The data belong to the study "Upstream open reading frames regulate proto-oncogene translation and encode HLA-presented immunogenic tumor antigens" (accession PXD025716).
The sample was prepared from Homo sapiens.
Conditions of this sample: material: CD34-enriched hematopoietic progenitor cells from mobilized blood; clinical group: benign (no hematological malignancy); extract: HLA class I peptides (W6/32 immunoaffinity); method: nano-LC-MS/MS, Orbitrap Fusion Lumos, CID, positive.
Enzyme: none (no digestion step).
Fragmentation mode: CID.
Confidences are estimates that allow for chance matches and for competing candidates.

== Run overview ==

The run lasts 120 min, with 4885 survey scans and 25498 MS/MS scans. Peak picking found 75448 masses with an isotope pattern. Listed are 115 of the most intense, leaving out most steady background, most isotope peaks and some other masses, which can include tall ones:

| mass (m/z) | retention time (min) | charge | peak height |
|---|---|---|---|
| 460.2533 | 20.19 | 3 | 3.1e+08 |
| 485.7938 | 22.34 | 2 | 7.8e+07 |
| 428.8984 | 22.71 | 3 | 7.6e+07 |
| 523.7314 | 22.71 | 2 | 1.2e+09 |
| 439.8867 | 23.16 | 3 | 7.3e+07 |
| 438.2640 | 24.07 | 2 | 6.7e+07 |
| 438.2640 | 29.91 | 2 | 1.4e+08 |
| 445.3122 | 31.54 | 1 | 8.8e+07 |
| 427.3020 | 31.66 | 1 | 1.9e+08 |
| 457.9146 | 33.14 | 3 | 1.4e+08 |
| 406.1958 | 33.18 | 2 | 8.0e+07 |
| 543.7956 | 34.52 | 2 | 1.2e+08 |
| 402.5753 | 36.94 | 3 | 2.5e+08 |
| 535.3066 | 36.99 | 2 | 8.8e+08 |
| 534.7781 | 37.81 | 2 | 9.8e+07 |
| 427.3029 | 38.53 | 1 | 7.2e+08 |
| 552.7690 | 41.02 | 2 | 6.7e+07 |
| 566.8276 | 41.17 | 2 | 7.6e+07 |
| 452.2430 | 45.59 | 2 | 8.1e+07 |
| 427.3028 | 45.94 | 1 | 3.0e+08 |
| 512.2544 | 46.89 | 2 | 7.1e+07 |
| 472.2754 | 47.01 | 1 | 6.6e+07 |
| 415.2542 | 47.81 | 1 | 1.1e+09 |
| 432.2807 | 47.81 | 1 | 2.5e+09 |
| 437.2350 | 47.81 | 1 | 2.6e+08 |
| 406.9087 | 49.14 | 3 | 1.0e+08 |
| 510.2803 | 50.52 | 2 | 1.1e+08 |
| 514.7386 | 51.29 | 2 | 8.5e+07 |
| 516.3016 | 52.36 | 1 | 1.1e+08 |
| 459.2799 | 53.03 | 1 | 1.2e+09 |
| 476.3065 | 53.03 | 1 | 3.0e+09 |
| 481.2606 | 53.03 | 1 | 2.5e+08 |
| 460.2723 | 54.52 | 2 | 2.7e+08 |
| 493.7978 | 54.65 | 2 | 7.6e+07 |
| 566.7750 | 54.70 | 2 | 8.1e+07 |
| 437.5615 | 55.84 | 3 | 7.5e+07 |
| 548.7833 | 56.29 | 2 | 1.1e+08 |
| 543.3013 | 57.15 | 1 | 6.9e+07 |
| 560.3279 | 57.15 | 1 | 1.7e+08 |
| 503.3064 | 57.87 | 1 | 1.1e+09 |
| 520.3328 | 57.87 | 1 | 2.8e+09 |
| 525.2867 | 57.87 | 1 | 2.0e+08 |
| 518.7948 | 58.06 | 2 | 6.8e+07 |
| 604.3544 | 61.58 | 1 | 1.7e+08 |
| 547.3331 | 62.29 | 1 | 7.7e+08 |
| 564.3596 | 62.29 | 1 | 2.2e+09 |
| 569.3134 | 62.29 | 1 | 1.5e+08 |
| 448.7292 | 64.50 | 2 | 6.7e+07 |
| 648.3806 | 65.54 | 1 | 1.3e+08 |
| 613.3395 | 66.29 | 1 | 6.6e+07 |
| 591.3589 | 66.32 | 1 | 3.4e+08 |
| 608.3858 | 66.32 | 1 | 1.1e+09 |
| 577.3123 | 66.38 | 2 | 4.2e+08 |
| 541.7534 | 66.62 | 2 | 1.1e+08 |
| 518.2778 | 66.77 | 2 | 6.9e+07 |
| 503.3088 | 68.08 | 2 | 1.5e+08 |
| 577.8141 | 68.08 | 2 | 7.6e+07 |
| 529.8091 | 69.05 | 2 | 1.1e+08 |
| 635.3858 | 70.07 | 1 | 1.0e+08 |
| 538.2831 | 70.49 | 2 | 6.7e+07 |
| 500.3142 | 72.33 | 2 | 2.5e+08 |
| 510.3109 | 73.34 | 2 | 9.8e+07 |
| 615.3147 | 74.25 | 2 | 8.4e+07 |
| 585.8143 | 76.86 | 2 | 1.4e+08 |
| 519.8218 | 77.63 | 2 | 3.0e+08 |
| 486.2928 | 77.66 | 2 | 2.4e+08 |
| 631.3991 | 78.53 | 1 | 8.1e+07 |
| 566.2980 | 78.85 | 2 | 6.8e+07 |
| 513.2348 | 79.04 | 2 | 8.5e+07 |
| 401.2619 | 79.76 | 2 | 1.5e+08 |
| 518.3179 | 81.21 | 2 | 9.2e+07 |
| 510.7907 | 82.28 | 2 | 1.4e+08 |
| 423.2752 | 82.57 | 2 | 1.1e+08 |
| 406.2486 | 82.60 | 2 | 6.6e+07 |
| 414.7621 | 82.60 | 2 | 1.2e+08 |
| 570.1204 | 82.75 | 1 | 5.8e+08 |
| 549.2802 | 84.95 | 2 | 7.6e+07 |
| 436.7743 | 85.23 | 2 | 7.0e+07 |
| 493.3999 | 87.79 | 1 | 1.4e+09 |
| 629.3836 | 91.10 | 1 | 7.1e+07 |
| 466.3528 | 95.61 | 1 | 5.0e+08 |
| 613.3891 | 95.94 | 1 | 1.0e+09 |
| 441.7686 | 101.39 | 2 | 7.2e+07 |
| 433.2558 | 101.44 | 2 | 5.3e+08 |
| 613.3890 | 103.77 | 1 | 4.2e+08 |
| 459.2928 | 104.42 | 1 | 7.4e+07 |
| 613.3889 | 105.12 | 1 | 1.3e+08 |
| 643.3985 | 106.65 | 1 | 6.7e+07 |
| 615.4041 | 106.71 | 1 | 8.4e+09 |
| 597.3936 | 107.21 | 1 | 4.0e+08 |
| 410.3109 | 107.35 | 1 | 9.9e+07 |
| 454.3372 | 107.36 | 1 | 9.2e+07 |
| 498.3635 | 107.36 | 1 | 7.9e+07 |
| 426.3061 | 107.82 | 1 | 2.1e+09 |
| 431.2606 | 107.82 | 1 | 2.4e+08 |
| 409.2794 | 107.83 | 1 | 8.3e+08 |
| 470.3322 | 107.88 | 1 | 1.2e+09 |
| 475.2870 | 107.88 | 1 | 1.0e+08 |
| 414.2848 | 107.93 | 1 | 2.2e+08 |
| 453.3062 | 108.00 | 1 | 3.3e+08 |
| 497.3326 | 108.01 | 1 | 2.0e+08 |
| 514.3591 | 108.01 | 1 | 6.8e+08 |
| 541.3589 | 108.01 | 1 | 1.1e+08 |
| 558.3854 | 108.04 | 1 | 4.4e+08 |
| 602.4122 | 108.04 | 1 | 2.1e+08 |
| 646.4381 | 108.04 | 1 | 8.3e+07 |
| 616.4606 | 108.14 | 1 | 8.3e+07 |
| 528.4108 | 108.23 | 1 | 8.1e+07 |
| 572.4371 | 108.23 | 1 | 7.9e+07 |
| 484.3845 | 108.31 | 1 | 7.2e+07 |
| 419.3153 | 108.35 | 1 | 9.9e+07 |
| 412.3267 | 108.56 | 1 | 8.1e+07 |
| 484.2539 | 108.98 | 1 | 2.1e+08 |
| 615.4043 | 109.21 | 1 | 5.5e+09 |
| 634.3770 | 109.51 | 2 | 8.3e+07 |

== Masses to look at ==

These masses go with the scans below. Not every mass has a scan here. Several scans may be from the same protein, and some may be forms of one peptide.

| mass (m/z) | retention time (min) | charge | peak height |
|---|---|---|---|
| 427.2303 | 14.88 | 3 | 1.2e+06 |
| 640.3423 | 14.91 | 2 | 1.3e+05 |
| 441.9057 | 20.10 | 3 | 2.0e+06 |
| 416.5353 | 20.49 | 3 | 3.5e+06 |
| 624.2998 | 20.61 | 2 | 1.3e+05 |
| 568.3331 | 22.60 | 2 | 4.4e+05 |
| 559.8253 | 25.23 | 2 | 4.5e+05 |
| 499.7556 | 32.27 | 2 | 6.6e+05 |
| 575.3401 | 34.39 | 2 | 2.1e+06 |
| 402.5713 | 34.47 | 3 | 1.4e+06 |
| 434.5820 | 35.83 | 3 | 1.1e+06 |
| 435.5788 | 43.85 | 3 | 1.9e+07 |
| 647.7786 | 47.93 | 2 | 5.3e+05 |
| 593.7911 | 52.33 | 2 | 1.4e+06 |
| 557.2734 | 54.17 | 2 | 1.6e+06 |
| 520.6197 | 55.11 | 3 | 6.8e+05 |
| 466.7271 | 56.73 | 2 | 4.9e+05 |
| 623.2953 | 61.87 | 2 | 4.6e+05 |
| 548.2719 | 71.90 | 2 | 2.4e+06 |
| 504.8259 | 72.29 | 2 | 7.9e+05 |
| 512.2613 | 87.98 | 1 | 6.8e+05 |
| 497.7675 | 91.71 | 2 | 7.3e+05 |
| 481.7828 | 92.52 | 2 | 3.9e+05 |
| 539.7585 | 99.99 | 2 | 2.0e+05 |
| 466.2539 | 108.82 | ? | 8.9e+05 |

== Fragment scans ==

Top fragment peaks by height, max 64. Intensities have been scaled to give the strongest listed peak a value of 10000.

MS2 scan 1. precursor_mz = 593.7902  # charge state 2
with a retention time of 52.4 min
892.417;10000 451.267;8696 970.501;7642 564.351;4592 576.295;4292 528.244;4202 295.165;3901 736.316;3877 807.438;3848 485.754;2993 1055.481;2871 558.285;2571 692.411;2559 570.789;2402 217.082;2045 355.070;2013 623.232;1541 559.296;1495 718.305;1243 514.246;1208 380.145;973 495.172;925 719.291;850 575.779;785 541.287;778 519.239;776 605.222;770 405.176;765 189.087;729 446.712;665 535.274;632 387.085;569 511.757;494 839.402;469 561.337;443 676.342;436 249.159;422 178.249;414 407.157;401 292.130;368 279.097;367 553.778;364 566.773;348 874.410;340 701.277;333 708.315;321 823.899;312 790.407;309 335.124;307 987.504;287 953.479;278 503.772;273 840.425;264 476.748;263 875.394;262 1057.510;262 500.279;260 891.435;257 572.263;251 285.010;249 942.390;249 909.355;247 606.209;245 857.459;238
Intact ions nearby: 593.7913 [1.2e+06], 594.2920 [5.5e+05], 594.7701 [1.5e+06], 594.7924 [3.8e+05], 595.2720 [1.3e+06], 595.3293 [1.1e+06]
Interpreted peaks:
- y2, 295.165
- y3, 451.267
- y4, 564.351
- y5, 692.411
- y6, 807.438
- y7, 970.501
- y7++, 485.754
- b2, 217.082
- b3, 380.145
- b4, 495.172
- b5, 623.232
- b6, 736.316
- b7, 892.417
- b7++, 446.712
- b8, 1055.481
- b8++, 528.244
- y6-NH3, 790.407
- y7-NH3, 953.479
- y7-H2O++, 476.748
- b5-H2O, 605.222
- b5-NH3, 606.209
- b6-H2O, 718.305
- b6-NH3, 719.291
- b7-H2O, 874.410
- b7-NH3, 875.394
- b8-H2O++, 519.239
- a2, 189.087
- int YD, 279.097
- int YDQ, 407.157
Potential peptides: {"SEYDQIRYI": "firm"}

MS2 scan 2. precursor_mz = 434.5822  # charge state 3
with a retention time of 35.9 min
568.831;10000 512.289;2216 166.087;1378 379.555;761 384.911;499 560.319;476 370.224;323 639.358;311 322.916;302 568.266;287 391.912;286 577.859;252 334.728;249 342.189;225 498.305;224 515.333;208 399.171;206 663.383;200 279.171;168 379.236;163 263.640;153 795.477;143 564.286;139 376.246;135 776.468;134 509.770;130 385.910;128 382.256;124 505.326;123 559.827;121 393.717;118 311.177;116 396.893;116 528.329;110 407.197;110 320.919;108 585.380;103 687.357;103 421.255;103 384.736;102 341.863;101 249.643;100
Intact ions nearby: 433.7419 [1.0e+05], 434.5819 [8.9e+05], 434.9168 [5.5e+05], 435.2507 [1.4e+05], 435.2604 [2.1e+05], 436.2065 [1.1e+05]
Interpreted peaks:
- y1, 166.087
- y2, 279.171
- y5, 663.383
- y6, 776.468
- b3, 342.189
- b5++, 263.640
- b6, 639.358
- b9++, 512.289
- b10++, 568.831
- b6-H2O++, 311.177
- b10-H2O++, 559.827
- b10-NH3++, 560.319
- int LKQQ, 498.305
Potential peptides: {"ARNPSLKQQLF": "firm"}

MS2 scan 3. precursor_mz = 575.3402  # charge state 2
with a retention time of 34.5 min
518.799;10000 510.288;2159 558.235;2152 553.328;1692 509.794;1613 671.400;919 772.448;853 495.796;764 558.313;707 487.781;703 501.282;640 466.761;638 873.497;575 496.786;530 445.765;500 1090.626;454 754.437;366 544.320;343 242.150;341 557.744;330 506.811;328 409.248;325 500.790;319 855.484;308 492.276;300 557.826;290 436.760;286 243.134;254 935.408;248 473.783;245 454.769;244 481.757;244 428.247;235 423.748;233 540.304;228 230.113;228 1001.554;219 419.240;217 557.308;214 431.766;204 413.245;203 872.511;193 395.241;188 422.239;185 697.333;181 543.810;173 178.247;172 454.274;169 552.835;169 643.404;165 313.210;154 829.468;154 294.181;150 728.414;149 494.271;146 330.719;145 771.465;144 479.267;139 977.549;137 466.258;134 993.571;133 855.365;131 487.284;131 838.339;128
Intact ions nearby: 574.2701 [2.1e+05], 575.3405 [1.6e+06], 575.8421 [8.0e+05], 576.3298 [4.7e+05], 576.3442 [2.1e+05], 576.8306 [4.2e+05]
Interpreted peaks:
- y8, 993.571
- b2, 313.210
- b6++, 395.241
- b7++, 445.765
- b8++, 509.794
- y2-H2O, 242.150
- y2-NH3, 243.134
- b4-NH3, 558.313
- b5-NH3, 671.400
- b6-H2O, 771.465
- b6-NH3, 772.448
- b7-H2O, 872.511
- b7-NH3, 873.497
- b7-H2O++, 436.760
- b8-NH3, 1001.554
- b8-H2O++, 500.790
- b8-NH3++, 501.282
- int RVY, 419.240
Potential peptides: {"RRVYLTTQL": "firm"}

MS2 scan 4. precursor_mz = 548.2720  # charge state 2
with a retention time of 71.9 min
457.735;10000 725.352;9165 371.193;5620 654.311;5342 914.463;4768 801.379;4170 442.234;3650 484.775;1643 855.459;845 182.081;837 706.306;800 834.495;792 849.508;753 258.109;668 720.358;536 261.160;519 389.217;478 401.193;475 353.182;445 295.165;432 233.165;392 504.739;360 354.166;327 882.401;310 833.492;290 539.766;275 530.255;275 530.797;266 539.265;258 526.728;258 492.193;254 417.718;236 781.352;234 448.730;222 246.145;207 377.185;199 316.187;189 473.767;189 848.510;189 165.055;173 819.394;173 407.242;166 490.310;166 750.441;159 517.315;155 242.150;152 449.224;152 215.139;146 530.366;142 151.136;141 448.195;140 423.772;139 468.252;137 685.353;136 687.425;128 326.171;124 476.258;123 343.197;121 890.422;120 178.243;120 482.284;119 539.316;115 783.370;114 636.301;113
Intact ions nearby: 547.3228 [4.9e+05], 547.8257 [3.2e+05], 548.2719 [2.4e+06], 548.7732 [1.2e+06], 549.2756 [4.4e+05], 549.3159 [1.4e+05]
Interpreted peaks:
- y1, 182.081
- y2, 295.165
- y3, 442.234
- y6, 725.352
- b2, 258.109
- b3, 371.193
- b6, 654.311
- b7, 801.379
- b8, 914.463
- b3-H2O, 353.182
- b3-NH3, 354.166
- b6-H2O, 636.301
- b7-H2O, 783.370
- a3, 343.197
- p-H2O++, 539.265
- int FI-CO, 233.165
- int FI, 261.160
- p-H2O++ M+1, 539.766
Potential peptides: {"QEIPGEFIY": "firm"}

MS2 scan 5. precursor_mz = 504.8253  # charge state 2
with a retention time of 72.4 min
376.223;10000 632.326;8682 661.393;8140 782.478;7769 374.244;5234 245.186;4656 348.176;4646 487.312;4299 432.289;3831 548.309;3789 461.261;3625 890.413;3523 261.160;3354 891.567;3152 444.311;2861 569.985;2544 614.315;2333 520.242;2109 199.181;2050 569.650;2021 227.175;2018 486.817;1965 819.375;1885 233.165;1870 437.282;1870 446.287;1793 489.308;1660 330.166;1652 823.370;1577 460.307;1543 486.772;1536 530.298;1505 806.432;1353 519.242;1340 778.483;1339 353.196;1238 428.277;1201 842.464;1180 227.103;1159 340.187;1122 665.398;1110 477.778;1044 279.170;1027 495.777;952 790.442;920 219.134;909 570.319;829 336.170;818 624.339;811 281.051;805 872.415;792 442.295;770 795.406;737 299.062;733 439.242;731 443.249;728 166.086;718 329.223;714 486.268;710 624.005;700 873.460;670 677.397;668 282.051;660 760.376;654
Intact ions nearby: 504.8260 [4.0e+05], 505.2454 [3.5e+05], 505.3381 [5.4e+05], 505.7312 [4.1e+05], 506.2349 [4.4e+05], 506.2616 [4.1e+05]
Interpreted peaks:
- y7, 782.478
- b2, 227.175
- b6, 665.398
- b7, 778.483
- b8, 891.567
- b8++, 446.287
- b8-H2O++, 437.282
- a2, 199.181
Potential peptides: {"LLSTLHLLV": "firm"}
Another precursor seems to contribute: ALYTVIETV, 2+, precursor 504.78. Ions: y2 219.134, y3 348.176, y4 461.261, b5 548.309, b6 661.393

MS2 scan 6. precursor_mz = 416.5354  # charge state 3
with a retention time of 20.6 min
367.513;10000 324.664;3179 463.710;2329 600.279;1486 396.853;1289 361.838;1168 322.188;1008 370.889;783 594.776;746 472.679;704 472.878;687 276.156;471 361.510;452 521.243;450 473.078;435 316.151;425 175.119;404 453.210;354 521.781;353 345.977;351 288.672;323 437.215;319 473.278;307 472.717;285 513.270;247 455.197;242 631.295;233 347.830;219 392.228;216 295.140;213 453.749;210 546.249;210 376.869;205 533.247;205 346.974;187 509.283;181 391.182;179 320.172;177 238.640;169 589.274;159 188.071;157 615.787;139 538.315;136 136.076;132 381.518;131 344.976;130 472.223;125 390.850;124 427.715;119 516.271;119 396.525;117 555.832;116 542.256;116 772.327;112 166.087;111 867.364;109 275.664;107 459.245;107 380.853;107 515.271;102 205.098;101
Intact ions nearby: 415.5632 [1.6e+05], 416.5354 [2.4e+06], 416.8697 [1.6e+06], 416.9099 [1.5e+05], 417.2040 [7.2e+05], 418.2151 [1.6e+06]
Interpreted peaks:
- y1, 166.087
- y2, 322.188
- y3, 437.215
- y4, 600.279
- y6, 772.327
- y8++, 546.249
- b2, 320.172
- b3++, 238.640
- b5++, 324.664
- b7++, 463.710
- b3-NH3, 459.245
- b4-NH3, 516.271
- b5-NH3, 631.295
- b5-NH3++, 316.151
- b7-NH3++, 455.197
- b8-NH3++, 533.247
- Y immonium, 136.076
Potential peptides: {"RYRGDYDRF": "firm"}

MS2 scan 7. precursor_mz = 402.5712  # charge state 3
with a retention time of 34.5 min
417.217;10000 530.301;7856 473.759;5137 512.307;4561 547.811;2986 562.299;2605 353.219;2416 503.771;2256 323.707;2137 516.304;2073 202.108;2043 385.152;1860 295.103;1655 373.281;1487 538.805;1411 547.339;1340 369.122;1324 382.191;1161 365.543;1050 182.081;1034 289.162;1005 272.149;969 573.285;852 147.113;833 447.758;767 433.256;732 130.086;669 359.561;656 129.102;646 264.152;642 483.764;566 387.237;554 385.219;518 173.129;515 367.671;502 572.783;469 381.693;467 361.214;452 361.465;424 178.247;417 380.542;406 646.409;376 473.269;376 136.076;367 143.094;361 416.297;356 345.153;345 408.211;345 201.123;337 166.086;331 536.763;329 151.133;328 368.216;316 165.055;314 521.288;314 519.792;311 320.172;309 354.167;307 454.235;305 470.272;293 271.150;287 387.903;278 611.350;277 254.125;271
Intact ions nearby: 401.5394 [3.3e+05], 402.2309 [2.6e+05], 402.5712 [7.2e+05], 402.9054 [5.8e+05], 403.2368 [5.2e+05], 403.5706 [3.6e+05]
Interpreted peaks:
- y1, 147.113
- y3, 373.281
- b6++, 417.217
- b7++, 473.759
- b8++, 530.301
- y1-H2O, 129.102
- y1-NH3, 130.086
- b6-H2O++, 408.211
- Y immonium, 136.076
Potential peptides: {"RREYIDLLK": "good"}
Another precursor seems to contribute: RYLEVMRKL, 3+, precursor 403.24. Ions: b2 320.172, y3 416.297, b3 433.256, y4 547.339, b4 562.299, y5 646.409

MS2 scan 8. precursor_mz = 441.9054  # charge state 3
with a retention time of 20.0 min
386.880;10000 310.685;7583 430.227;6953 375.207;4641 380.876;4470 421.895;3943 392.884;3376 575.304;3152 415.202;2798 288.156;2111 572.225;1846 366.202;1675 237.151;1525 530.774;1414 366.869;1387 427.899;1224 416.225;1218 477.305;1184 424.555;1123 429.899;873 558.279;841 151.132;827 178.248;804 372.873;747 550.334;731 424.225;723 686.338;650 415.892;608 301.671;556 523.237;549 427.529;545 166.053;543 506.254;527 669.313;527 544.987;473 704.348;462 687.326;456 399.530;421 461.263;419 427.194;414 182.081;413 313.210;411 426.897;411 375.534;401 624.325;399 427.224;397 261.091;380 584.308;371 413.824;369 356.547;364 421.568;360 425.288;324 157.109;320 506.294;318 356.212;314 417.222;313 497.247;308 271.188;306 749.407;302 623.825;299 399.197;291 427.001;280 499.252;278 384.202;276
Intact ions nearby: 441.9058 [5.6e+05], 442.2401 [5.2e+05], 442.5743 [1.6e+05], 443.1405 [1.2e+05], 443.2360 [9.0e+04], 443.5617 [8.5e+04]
Interpreted peaks:
- y5++, 310.685
- y6, 749.407
- y6++, 375.207
- y8++, 506.254
- y9++, 584.308
- b2, 313.210
- b2++, 157.109
- b4, 575.304
- b4++, 288.156
- b5, 704.348
- y6-H2O++, 366.202
- y8-H2O++, 497.247
- b4-NH3, 558.279
- b5-H2O, 686.338
- b5-NH3, 687.326
Potential peptides: {"RRFDEARARF": "good"}

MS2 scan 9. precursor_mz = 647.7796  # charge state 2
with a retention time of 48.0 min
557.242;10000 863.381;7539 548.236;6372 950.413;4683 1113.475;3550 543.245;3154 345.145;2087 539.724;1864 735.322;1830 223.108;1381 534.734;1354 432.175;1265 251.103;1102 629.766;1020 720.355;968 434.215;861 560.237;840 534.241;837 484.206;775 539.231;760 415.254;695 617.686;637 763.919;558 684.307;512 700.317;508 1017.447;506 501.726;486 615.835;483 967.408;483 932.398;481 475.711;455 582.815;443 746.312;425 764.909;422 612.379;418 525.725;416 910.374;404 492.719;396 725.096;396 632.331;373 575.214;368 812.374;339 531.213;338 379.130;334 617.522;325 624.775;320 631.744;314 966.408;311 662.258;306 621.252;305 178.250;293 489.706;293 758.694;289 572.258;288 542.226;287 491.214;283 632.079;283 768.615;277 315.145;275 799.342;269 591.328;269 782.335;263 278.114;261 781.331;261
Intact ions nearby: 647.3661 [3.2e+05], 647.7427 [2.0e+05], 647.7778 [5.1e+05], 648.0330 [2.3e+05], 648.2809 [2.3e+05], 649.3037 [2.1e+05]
Interpreted peaks:
- y2, 345.145
- y3, 432.175
- y4, 560.237
- y5, 746.312
- y7, 1017.447
- b2, 278.114
- b3, 434.215
- b5, 735.322
- b6, 863.381
- b7, 950.413
- b7++, 475.711
- b8, 1113.475
- b8++, 557.242
- y4-H2O, 542.226
- b7-H2O, 932.398
- b8-H2O++, 548.236
- int SY-CO, 223.108
- int SY, 251.103
- int WQ, 315.145
- int NRDW, 572.258
Potential peptides: {"YNRDWQSYY": "firm"}

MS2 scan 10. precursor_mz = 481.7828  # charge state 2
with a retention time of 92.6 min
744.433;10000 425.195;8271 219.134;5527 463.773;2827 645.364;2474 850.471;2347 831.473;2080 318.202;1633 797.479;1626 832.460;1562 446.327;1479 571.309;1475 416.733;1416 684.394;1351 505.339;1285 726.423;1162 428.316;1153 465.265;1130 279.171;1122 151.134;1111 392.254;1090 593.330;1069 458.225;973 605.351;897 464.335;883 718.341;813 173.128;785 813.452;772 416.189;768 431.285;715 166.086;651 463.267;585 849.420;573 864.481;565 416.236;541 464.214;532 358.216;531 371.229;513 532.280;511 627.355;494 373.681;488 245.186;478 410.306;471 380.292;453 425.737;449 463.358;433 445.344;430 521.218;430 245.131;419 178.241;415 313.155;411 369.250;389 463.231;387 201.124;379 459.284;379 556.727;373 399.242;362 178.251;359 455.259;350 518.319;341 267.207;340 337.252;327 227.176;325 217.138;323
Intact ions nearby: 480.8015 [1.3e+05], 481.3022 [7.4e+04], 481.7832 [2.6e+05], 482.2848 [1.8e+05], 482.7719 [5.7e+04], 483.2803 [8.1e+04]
Interpreted peaks:
- y2, 219.134
- y3, 318.202
- y4, 431.285
- y5, 518.319
- y6, 605.351
- b2, 245.131
- b3, 358.216
- b5, 532.280
- b6, 645.364
- b7, 744.433
- y2-H2O, 201.124
- b6-H2O, 627.355
- b7-H2O, 726.423
- b8-H2O, 813.452
- a2, 217.138
Potential peptides: {"MLLSSLVSL": "firm"}

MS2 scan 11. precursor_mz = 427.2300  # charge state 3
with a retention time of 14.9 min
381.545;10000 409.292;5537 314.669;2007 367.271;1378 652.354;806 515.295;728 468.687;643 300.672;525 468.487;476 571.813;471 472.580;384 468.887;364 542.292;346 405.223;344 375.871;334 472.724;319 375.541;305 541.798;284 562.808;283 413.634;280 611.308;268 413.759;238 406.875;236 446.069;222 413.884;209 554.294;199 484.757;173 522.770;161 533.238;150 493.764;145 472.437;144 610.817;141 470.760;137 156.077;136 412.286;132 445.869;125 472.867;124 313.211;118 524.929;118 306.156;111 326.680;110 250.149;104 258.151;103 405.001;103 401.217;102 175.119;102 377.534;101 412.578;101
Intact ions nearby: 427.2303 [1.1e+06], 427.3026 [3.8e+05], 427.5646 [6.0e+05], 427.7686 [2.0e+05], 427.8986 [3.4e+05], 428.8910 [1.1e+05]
Interpreted peaks:
- y1, 156.077
- y6, 652.354
- y6++, 326.680
- b2, 313.211
- b3++, 250.149
- b4++, 314.669
- b8++, 484.757
- b9++, 562.808
- b4-NH3, 611.308
- b4-NH3++, 306.156
- b9-NH3++, 554.294
Potential peptides: {"RRWEPGSVRH": "good"}

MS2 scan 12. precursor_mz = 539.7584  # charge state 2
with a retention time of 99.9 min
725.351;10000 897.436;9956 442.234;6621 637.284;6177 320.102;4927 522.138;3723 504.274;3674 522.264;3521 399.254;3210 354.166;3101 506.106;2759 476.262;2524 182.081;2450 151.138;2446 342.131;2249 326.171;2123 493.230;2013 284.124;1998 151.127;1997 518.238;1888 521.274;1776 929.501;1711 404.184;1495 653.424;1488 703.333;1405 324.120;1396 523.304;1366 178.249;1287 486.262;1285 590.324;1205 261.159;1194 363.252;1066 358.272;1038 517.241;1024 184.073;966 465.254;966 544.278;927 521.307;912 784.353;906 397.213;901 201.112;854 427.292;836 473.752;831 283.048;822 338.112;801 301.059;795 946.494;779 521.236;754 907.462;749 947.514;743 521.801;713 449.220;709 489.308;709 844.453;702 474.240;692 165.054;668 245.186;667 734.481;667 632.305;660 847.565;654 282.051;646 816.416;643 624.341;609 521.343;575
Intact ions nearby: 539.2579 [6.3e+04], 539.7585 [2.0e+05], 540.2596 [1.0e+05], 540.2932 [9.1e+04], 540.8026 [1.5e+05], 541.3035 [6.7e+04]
Against scan 4, the neutral mass is about 17.03 Da lighter. Shared peaks include that scan's y1, y3 and y6. Moved by the same mass: scan 4's b3 to 354.166, b6 to 637.284, b7 to 784.353, b8 to 897.436.
Interpreted peaks:
- y1, 182.081
- y3, 442.234
- y6, 725.351
- b3, 354.166
- b6, 637.284
- b7, 784.353
- b8, 897.436
- a3, 326.171
- int PGE, 284.124
- int PGEFI, 544.278
Potential peptides: {"(-17.03)-QEIPGEFIY": "firm"}

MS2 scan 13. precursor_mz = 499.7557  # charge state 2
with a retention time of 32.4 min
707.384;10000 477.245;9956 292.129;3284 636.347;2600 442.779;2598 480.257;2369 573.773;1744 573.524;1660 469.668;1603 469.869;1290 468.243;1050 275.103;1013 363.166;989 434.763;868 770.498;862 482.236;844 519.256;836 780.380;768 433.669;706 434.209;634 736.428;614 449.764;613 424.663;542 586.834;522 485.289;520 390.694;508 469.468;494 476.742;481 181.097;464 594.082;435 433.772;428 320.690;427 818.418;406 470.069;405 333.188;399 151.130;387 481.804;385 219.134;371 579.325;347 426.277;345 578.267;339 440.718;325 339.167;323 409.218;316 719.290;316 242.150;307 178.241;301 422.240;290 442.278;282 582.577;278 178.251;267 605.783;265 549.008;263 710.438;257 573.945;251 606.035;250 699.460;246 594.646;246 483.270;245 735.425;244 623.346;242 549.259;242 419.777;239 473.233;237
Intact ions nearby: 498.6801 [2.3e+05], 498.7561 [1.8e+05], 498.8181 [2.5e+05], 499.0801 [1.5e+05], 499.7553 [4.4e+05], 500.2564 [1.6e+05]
Interpreted peaks:
- y3, 333.188
- y4, 480.257
- y5, 579.325
- y6, 636.347
- y7, 707.384
- b2, 292.129
- b3, 363.166
- b5, 519.256
- y8-NH3, 818.418
- y8-H2O++, 409.218
- b2-NH3, 275.103
Potential peptides: {"YQAGVFASR": "firm"}

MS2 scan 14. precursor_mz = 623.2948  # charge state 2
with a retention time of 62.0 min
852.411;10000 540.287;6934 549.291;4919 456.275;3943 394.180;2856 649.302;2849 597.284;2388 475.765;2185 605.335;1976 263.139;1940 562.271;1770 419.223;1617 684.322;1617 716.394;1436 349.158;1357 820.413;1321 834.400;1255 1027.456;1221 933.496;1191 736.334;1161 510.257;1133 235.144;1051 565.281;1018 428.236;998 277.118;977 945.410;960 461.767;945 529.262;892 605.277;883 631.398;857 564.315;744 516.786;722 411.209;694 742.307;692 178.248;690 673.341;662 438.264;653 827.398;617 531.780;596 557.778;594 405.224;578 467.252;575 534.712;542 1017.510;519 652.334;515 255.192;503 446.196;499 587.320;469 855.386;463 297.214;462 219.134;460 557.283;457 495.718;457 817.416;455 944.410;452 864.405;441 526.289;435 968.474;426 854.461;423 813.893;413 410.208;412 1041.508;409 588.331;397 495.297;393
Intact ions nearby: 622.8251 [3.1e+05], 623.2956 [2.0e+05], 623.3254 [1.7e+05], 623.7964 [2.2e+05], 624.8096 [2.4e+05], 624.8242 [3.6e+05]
Interpreted peaks:
- y2, 219.134
- y4, 510.257
- y5, 597.284
- y6, 684.322
- y8, 852.411
- b2, 263.139
- b3, 394.180
- b5, 562.271
- b6, 649.302
- b7, 736.334
- b9, 1027.456
- y8-H2O, 834.400
- a2, 235.144
Potential peptides: {"VYMPASSYQSL": "firm"}

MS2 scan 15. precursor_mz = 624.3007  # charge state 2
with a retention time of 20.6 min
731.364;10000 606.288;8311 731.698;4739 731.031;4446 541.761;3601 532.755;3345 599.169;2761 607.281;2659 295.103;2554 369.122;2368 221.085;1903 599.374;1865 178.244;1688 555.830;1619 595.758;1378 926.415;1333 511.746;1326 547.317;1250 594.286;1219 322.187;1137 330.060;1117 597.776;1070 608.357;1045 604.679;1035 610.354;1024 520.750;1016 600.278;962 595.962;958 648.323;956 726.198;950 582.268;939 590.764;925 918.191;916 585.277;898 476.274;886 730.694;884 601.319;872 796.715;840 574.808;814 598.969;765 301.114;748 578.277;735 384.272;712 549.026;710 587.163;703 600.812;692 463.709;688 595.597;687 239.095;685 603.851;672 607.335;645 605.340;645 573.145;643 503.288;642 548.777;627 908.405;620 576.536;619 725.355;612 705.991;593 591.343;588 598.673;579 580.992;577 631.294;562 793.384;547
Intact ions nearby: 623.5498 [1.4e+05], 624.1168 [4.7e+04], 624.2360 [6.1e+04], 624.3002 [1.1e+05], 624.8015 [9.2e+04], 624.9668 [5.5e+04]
The same neutral mass as scan 6, in a different charge state and at about the same time. Shared peaks include scan 6's b7++, y2 and y4.
Interpreted peaks:
- y2, 322.187
- y4, 600.278
- b3, 476.274
- b5, 648.323
- b7, 926.415
- b7++, 463.709
- b8++, 541.761
- y4-H2O, 582.268
- b5-NH3, 631.294
- b7-H2O, 908.405
- b8-H2O++, 532.755
Potential peptides: {"RYRGDYDRF": "good"}

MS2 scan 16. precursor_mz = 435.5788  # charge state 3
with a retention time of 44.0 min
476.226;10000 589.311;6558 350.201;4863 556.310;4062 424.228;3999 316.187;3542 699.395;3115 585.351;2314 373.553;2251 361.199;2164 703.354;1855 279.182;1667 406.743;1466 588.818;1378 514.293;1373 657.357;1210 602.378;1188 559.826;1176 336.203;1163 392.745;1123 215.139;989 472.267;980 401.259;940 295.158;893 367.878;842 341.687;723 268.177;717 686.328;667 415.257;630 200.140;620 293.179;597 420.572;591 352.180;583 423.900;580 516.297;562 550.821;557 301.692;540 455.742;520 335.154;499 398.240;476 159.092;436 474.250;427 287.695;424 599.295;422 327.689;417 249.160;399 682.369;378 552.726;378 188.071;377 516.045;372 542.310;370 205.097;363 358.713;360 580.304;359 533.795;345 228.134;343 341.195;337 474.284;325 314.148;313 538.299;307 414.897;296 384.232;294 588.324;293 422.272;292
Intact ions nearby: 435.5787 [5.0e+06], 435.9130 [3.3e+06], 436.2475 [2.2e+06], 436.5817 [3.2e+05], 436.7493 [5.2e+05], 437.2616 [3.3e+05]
Interpreted peaks:
- y1, 205.097
- y2, 361.199
- y3, 476.226
- y4, 589.311
- y4++, 295.158
- y5, 703.354
- y5++, 352.180
- y9++, 588.818
- b5, 602.378
- b5++, 301.692
- b6++, 358.713
- b7++, 415.257
- b9++, 550.821
- y5-NH3, 686.328
- y9-NH3++, 580.304
- b2-NH3, 268.177
- b4-NH3, 472.267
- b5-NH3, 585.351
- b5-NH3++, 293.179
- b6-NH3, 699.395
- b6-NH3++, 350.201
- b7-NH3++, 406.743
- b9-NH3++, 542.310
- int LN-CO, 200.140
- int LN, 228.134
- int GLNI, 398.240
- int RFGL, 474.284
- W immonium, 159.092
Potential peptides: {"KRFGLNIDRW": "firm"}

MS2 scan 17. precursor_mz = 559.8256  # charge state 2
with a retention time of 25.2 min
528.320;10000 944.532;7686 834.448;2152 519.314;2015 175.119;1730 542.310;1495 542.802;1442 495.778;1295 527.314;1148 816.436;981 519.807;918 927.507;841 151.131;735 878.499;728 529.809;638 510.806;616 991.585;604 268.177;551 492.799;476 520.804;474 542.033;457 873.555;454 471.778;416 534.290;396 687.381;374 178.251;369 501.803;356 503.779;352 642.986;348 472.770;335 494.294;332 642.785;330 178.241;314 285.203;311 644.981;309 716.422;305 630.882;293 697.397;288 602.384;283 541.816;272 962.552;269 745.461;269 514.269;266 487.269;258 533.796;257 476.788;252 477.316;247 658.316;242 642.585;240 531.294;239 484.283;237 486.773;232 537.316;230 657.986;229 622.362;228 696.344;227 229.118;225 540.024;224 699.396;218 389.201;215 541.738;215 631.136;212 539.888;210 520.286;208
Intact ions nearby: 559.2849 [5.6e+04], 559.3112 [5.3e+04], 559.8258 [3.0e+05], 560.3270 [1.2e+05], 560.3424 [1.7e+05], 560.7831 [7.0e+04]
Interpreted peaks:
- y1, 175.119
- y6, 687.381
- y7, 834.448
- y8++, 495.778
- b2, 285.203
- b6, 716.422
- b8, 944.532
- b8++, 472.770
- y7-H2O, 816.436
- y8-H2O++, 486.773
- y8-NH3++, 487.269
- b2-NH3, 268.177
- b6-NH3, 699.396
- b8-NH3, 927.507
Potential peptides: {"KRFGLNIDR": "firm"}
Another precursor seems to contribute: KLFEKVKEV, 2+, precursor 560.34. Ions: y5 602.384, b6 745.461, b7 873.555, y7 878.499, y8 991.585

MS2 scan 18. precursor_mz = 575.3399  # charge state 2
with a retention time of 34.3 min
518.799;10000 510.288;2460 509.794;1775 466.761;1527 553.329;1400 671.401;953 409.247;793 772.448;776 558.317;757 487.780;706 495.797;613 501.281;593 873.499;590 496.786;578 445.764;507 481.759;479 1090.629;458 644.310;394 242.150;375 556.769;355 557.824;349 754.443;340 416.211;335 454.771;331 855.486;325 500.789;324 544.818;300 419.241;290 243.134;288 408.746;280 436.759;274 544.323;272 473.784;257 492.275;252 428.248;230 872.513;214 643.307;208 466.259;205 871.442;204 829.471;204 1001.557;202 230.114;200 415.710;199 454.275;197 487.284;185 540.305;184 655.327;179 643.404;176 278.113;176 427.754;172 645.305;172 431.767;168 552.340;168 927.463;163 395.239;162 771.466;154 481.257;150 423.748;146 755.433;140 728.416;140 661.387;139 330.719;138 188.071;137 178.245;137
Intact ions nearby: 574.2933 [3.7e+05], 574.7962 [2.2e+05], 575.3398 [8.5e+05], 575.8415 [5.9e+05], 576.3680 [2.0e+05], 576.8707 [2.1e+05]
Same precursor as scan 3 and at about the same time. The peaks in common include scan 3's b6++, b7++ and b8++.
Interpreted peaks:
- b6++, 395.239
- b7++, 445.764
- b8++, 509.794
- y2-H2O, 242.150
- y2-NH3, 243.134
- b4-NH3, 558.317
- b5-NH3, 671.401
- b6-H2O, 771.466
- b6-NH3, 772.448
- b7-H2O, 872.513
- b7-NH3, 873.499
- b7-H2O++, 436.759
- b8-NH3, 1001.557
- b8-H2O++, 500.789
- b8-NH3++, 501.281
- int RVY, 419.241
Potential peptides: {"RRVYLTTQL": "good"}

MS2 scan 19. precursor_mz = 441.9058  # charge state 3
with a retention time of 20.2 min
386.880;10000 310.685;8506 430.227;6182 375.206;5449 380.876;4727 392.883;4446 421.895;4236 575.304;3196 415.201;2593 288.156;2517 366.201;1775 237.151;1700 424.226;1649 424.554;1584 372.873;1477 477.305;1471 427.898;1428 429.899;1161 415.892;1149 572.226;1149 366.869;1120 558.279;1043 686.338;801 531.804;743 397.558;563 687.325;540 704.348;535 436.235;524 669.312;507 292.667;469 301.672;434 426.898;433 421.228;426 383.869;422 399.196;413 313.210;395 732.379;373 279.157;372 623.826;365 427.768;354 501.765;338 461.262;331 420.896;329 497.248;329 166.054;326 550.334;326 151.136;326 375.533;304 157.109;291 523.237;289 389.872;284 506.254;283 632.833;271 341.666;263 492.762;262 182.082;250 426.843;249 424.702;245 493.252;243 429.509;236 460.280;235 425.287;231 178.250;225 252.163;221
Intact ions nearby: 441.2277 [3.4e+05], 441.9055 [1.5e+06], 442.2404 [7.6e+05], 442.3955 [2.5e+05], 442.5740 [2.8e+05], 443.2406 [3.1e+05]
Same precursor as scan 8 and at about the same time. Shared peaks include that scan's b2, b2++, b4, b4++, b5, y5++, y6++ and y8++.
Interpreted peaks:
- y5++, 310.685
- y6++, 375.206
- y8++, 506.254
- y9+++, 389.872
- b2, 313.210
- b2++, 157.109
- b3, 460.280
- b4, 575.304
- b4++, 288.156
- b5, 704.348
- b8++, 501.765
- y6-NH3, 732.379
- y6-H2O++, 366.201
- y8-H2O++, 497.248
- b4-NH3, 558.279
- b5-H2O, 686.338
- b5-NH3, 687.325
- b8-H2O++, 492.762
- b8-NH3++, 493.252
- p-NH3+++, 436.235
Potential peptides: {"RRFDEARARF": "firm"}

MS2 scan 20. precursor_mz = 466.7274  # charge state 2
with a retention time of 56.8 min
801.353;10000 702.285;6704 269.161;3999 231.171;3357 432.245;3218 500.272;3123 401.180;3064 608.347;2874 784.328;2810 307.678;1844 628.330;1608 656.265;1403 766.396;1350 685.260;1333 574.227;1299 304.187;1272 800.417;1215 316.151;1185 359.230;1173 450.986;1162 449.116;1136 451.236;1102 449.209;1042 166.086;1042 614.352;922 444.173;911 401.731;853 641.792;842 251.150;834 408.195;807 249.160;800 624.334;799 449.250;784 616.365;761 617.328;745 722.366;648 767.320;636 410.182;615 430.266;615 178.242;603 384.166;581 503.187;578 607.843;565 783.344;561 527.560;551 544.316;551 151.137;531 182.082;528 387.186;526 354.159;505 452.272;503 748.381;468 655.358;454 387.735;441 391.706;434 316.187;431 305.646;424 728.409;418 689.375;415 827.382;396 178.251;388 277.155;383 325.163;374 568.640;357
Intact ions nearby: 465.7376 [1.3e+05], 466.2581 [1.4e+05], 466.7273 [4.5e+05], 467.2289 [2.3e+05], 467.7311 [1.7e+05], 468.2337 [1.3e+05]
Interpreted peaks:
- y2, 231.171
- y3, 359.230
- y4, 430.266
- b4, 503.187
- b5, 574.227
- b6, 702.285
- b7, 801.353
- b6-NH3, 685.260
- b7-H2O, 783.344
- b7-NH3, 784.328
Potential peptides: {"SWDNAQVI": "tentative", "SWDNAQVL": "tentative"}

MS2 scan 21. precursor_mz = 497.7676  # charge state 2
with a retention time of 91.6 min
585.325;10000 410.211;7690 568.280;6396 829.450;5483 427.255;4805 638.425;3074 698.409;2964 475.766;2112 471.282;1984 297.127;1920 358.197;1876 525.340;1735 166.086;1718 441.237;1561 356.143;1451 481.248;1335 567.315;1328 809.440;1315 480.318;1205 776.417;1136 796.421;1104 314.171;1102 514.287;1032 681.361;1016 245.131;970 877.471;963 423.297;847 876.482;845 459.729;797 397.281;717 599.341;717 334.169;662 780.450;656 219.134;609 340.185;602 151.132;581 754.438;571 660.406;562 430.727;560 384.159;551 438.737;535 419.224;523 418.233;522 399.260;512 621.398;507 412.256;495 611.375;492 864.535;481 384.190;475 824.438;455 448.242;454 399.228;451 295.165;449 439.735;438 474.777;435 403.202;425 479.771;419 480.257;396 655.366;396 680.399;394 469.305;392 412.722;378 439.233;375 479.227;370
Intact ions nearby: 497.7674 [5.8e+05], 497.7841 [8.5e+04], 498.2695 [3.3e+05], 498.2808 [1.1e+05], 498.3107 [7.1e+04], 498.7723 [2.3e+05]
Interpreted peaks:
- y1, 166.086
- y2, 297.127
- y3, 410.211
- y4, 481.248
- y5, 568.280
- y6, 681.361
- b3, 314.171
- b4, 427.255
- b5, 514.287
- b6, 585.325
- b7, 698.409
- b8, 829.450
- b6-H2O, 567.315
- b7-H2O, 680.399
- a4, 399.260
- int LM, 245.131
- int SALM, 403.202
Potential peptides: {"AEIISALMF": "firm"}

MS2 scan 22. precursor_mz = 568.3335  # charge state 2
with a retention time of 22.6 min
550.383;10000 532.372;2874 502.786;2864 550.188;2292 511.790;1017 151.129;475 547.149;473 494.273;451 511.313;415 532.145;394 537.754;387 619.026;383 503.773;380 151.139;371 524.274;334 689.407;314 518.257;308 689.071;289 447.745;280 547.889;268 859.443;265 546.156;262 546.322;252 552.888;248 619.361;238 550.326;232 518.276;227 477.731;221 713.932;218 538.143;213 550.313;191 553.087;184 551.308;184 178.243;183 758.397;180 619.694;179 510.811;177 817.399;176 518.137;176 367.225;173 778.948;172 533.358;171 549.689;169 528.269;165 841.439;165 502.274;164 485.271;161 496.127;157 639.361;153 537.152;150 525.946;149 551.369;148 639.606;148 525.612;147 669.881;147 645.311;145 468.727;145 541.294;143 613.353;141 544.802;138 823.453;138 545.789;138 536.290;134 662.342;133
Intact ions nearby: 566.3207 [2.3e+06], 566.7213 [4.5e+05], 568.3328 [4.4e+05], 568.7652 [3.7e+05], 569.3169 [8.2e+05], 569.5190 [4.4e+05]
Interpreted peaks:
- y7, 823.453
- b5, 662.342
- b8++, 502.786
- b5-NH3, 645.311
- b6-NH3, 758.397
- b7-NH3, 859.443
- b8-NH3++, 494.273
Potential peptides: {"RRYGELTKL": "good"}

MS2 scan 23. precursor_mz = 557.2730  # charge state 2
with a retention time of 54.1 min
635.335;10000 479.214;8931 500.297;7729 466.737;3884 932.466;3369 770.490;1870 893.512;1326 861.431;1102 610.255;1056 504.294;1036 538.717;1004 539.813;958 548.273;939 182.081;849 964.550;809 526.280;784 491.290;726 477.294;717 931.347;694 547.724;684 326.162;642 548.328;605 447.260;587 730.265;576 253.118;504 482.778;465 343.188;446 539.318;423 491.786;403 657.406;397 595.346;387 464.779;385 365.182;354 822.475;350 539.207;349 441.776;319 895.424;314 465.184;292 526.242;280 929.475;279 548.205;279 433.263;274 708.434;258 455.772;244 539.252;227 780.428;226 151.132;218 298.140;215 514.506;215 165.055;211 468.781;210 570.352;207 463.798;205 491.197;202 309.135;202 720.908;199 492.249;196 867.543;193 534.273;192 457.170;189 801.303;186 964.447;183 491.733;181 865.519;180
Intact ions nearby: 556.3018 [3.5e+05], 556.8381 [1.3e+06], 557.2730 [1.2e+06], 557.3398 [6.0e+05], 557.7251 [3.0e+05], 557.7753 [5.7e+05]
Interpreted peaks:
- y1, 182.081
- y2, 253.118
- y4, 479.214
- y5, 610.255
- b4, 504.294
- b5, 635.335
- b7, 861.431
- b8, 932.466
- b8++, 466.737
- p-H2O++, 548.273
- int PEA, 298.140
Potential peptides: {"SRFLMPEAY": "firm"}

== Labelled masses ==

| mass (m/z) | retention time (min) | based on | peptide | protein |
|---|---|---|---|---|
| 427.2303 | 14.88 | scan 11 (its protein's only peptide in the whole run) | RRWEPGSVRH | TTC14 (rests on one peptide) |
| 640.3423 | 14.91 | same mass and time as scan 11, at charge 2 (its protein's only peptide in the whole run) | RRWEPGSVRH | TTC14 (rests on one peptide) |
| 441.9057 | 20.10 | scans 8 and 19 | RRFDEARARF | PRKCH |
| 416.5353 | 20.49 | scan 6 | RYRGDYDRF | HNRNPUL2 |
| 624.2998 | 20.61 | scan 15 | RYRGDYDRF | HNRNPUL2 |
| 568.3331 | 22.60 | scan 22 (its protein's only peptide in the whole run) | RRYGELTKL | CC2D1A (rests on one peptide) |
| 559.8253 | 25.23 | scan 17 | KRFGLNIDR | NDUFS5 |
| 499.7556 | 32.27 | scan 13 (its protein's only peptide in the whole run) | YQAGVFASR | CLN3 (rests on one peptide) |
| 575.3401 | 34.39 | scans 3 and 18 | RRVYLTTQL | TTF2 |
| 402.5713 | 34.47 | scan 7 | RREYIDLLK | HIPK1 |
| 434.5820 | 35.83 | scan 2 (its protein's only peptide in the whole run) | ARNPSLKQQLF | ATP5MC1 (or a close relative) (rests on one peptide) |
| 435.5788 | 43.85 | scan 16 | KRFGLNIDRW | NDUFS5 |
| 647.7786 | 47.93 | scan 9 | YNRDWQSYY | HNRNPUL2 |
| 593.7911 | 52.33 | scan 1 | SEYDQIRYI | HIPK1 (or a close relative) |
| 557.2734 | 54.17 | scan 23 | SRFLMPEAY | SIPA1L1 |
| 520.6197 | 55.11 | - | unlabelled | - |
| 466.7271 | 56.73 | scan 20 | SWDNAQVI (I or L uncertain) | RAB3B (or a close relative) |
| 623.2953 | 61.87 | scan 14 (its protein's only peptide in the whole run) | VYMPASSYQSL | HYCC2 (rests on one peptide) |
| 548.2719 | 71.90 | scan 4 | QEIPGEFIY | STK17A |
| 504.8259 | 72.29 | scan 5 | LLSTLHLLV | PARVG |
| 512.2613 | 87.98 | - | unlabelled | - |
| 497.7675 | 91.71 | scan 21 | AEIISALMF | PRKCH |
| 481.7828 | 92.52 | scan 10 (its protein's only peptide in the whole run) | MLLSSLVSL | VKORC1 (rests on one peptide) |
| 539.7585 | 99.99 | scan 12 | (-17.03)-QEIPGEFIY | STK17A |
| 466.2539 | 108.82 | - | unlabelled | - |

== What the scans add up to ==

- Scans 1 and 7: 2 peptides of Homeodomain-interacting protein kinase 1 (HIPK1, Q86Z02). These scans cover residues 396-404 and 488-496 of its 1210 residues. 1 of the peptides could also come from a close relative.
- Scans 6, 9 and 15: 2 peptides of Heterogeneous nuclear ribonucleoprotein U-like protein 2 (HNRNPUL2, Q1KMD3). These scans cover residues 693-701 and 718-726 of its 747 residues.
- Scans 8, 19 and 21: 2 peptides of Protein kinase C eta type (PRKCH, P24723). These scans cover residues 449-458 and 461-469 of its 683 residues.
- Scans 16 and 17: 2 peptides of NADH dehydrogenase [ubiquinone] iron-sulfur protein 5 (NDUFS5, O43920). These scans cover residues 8-17 of its 106 residues.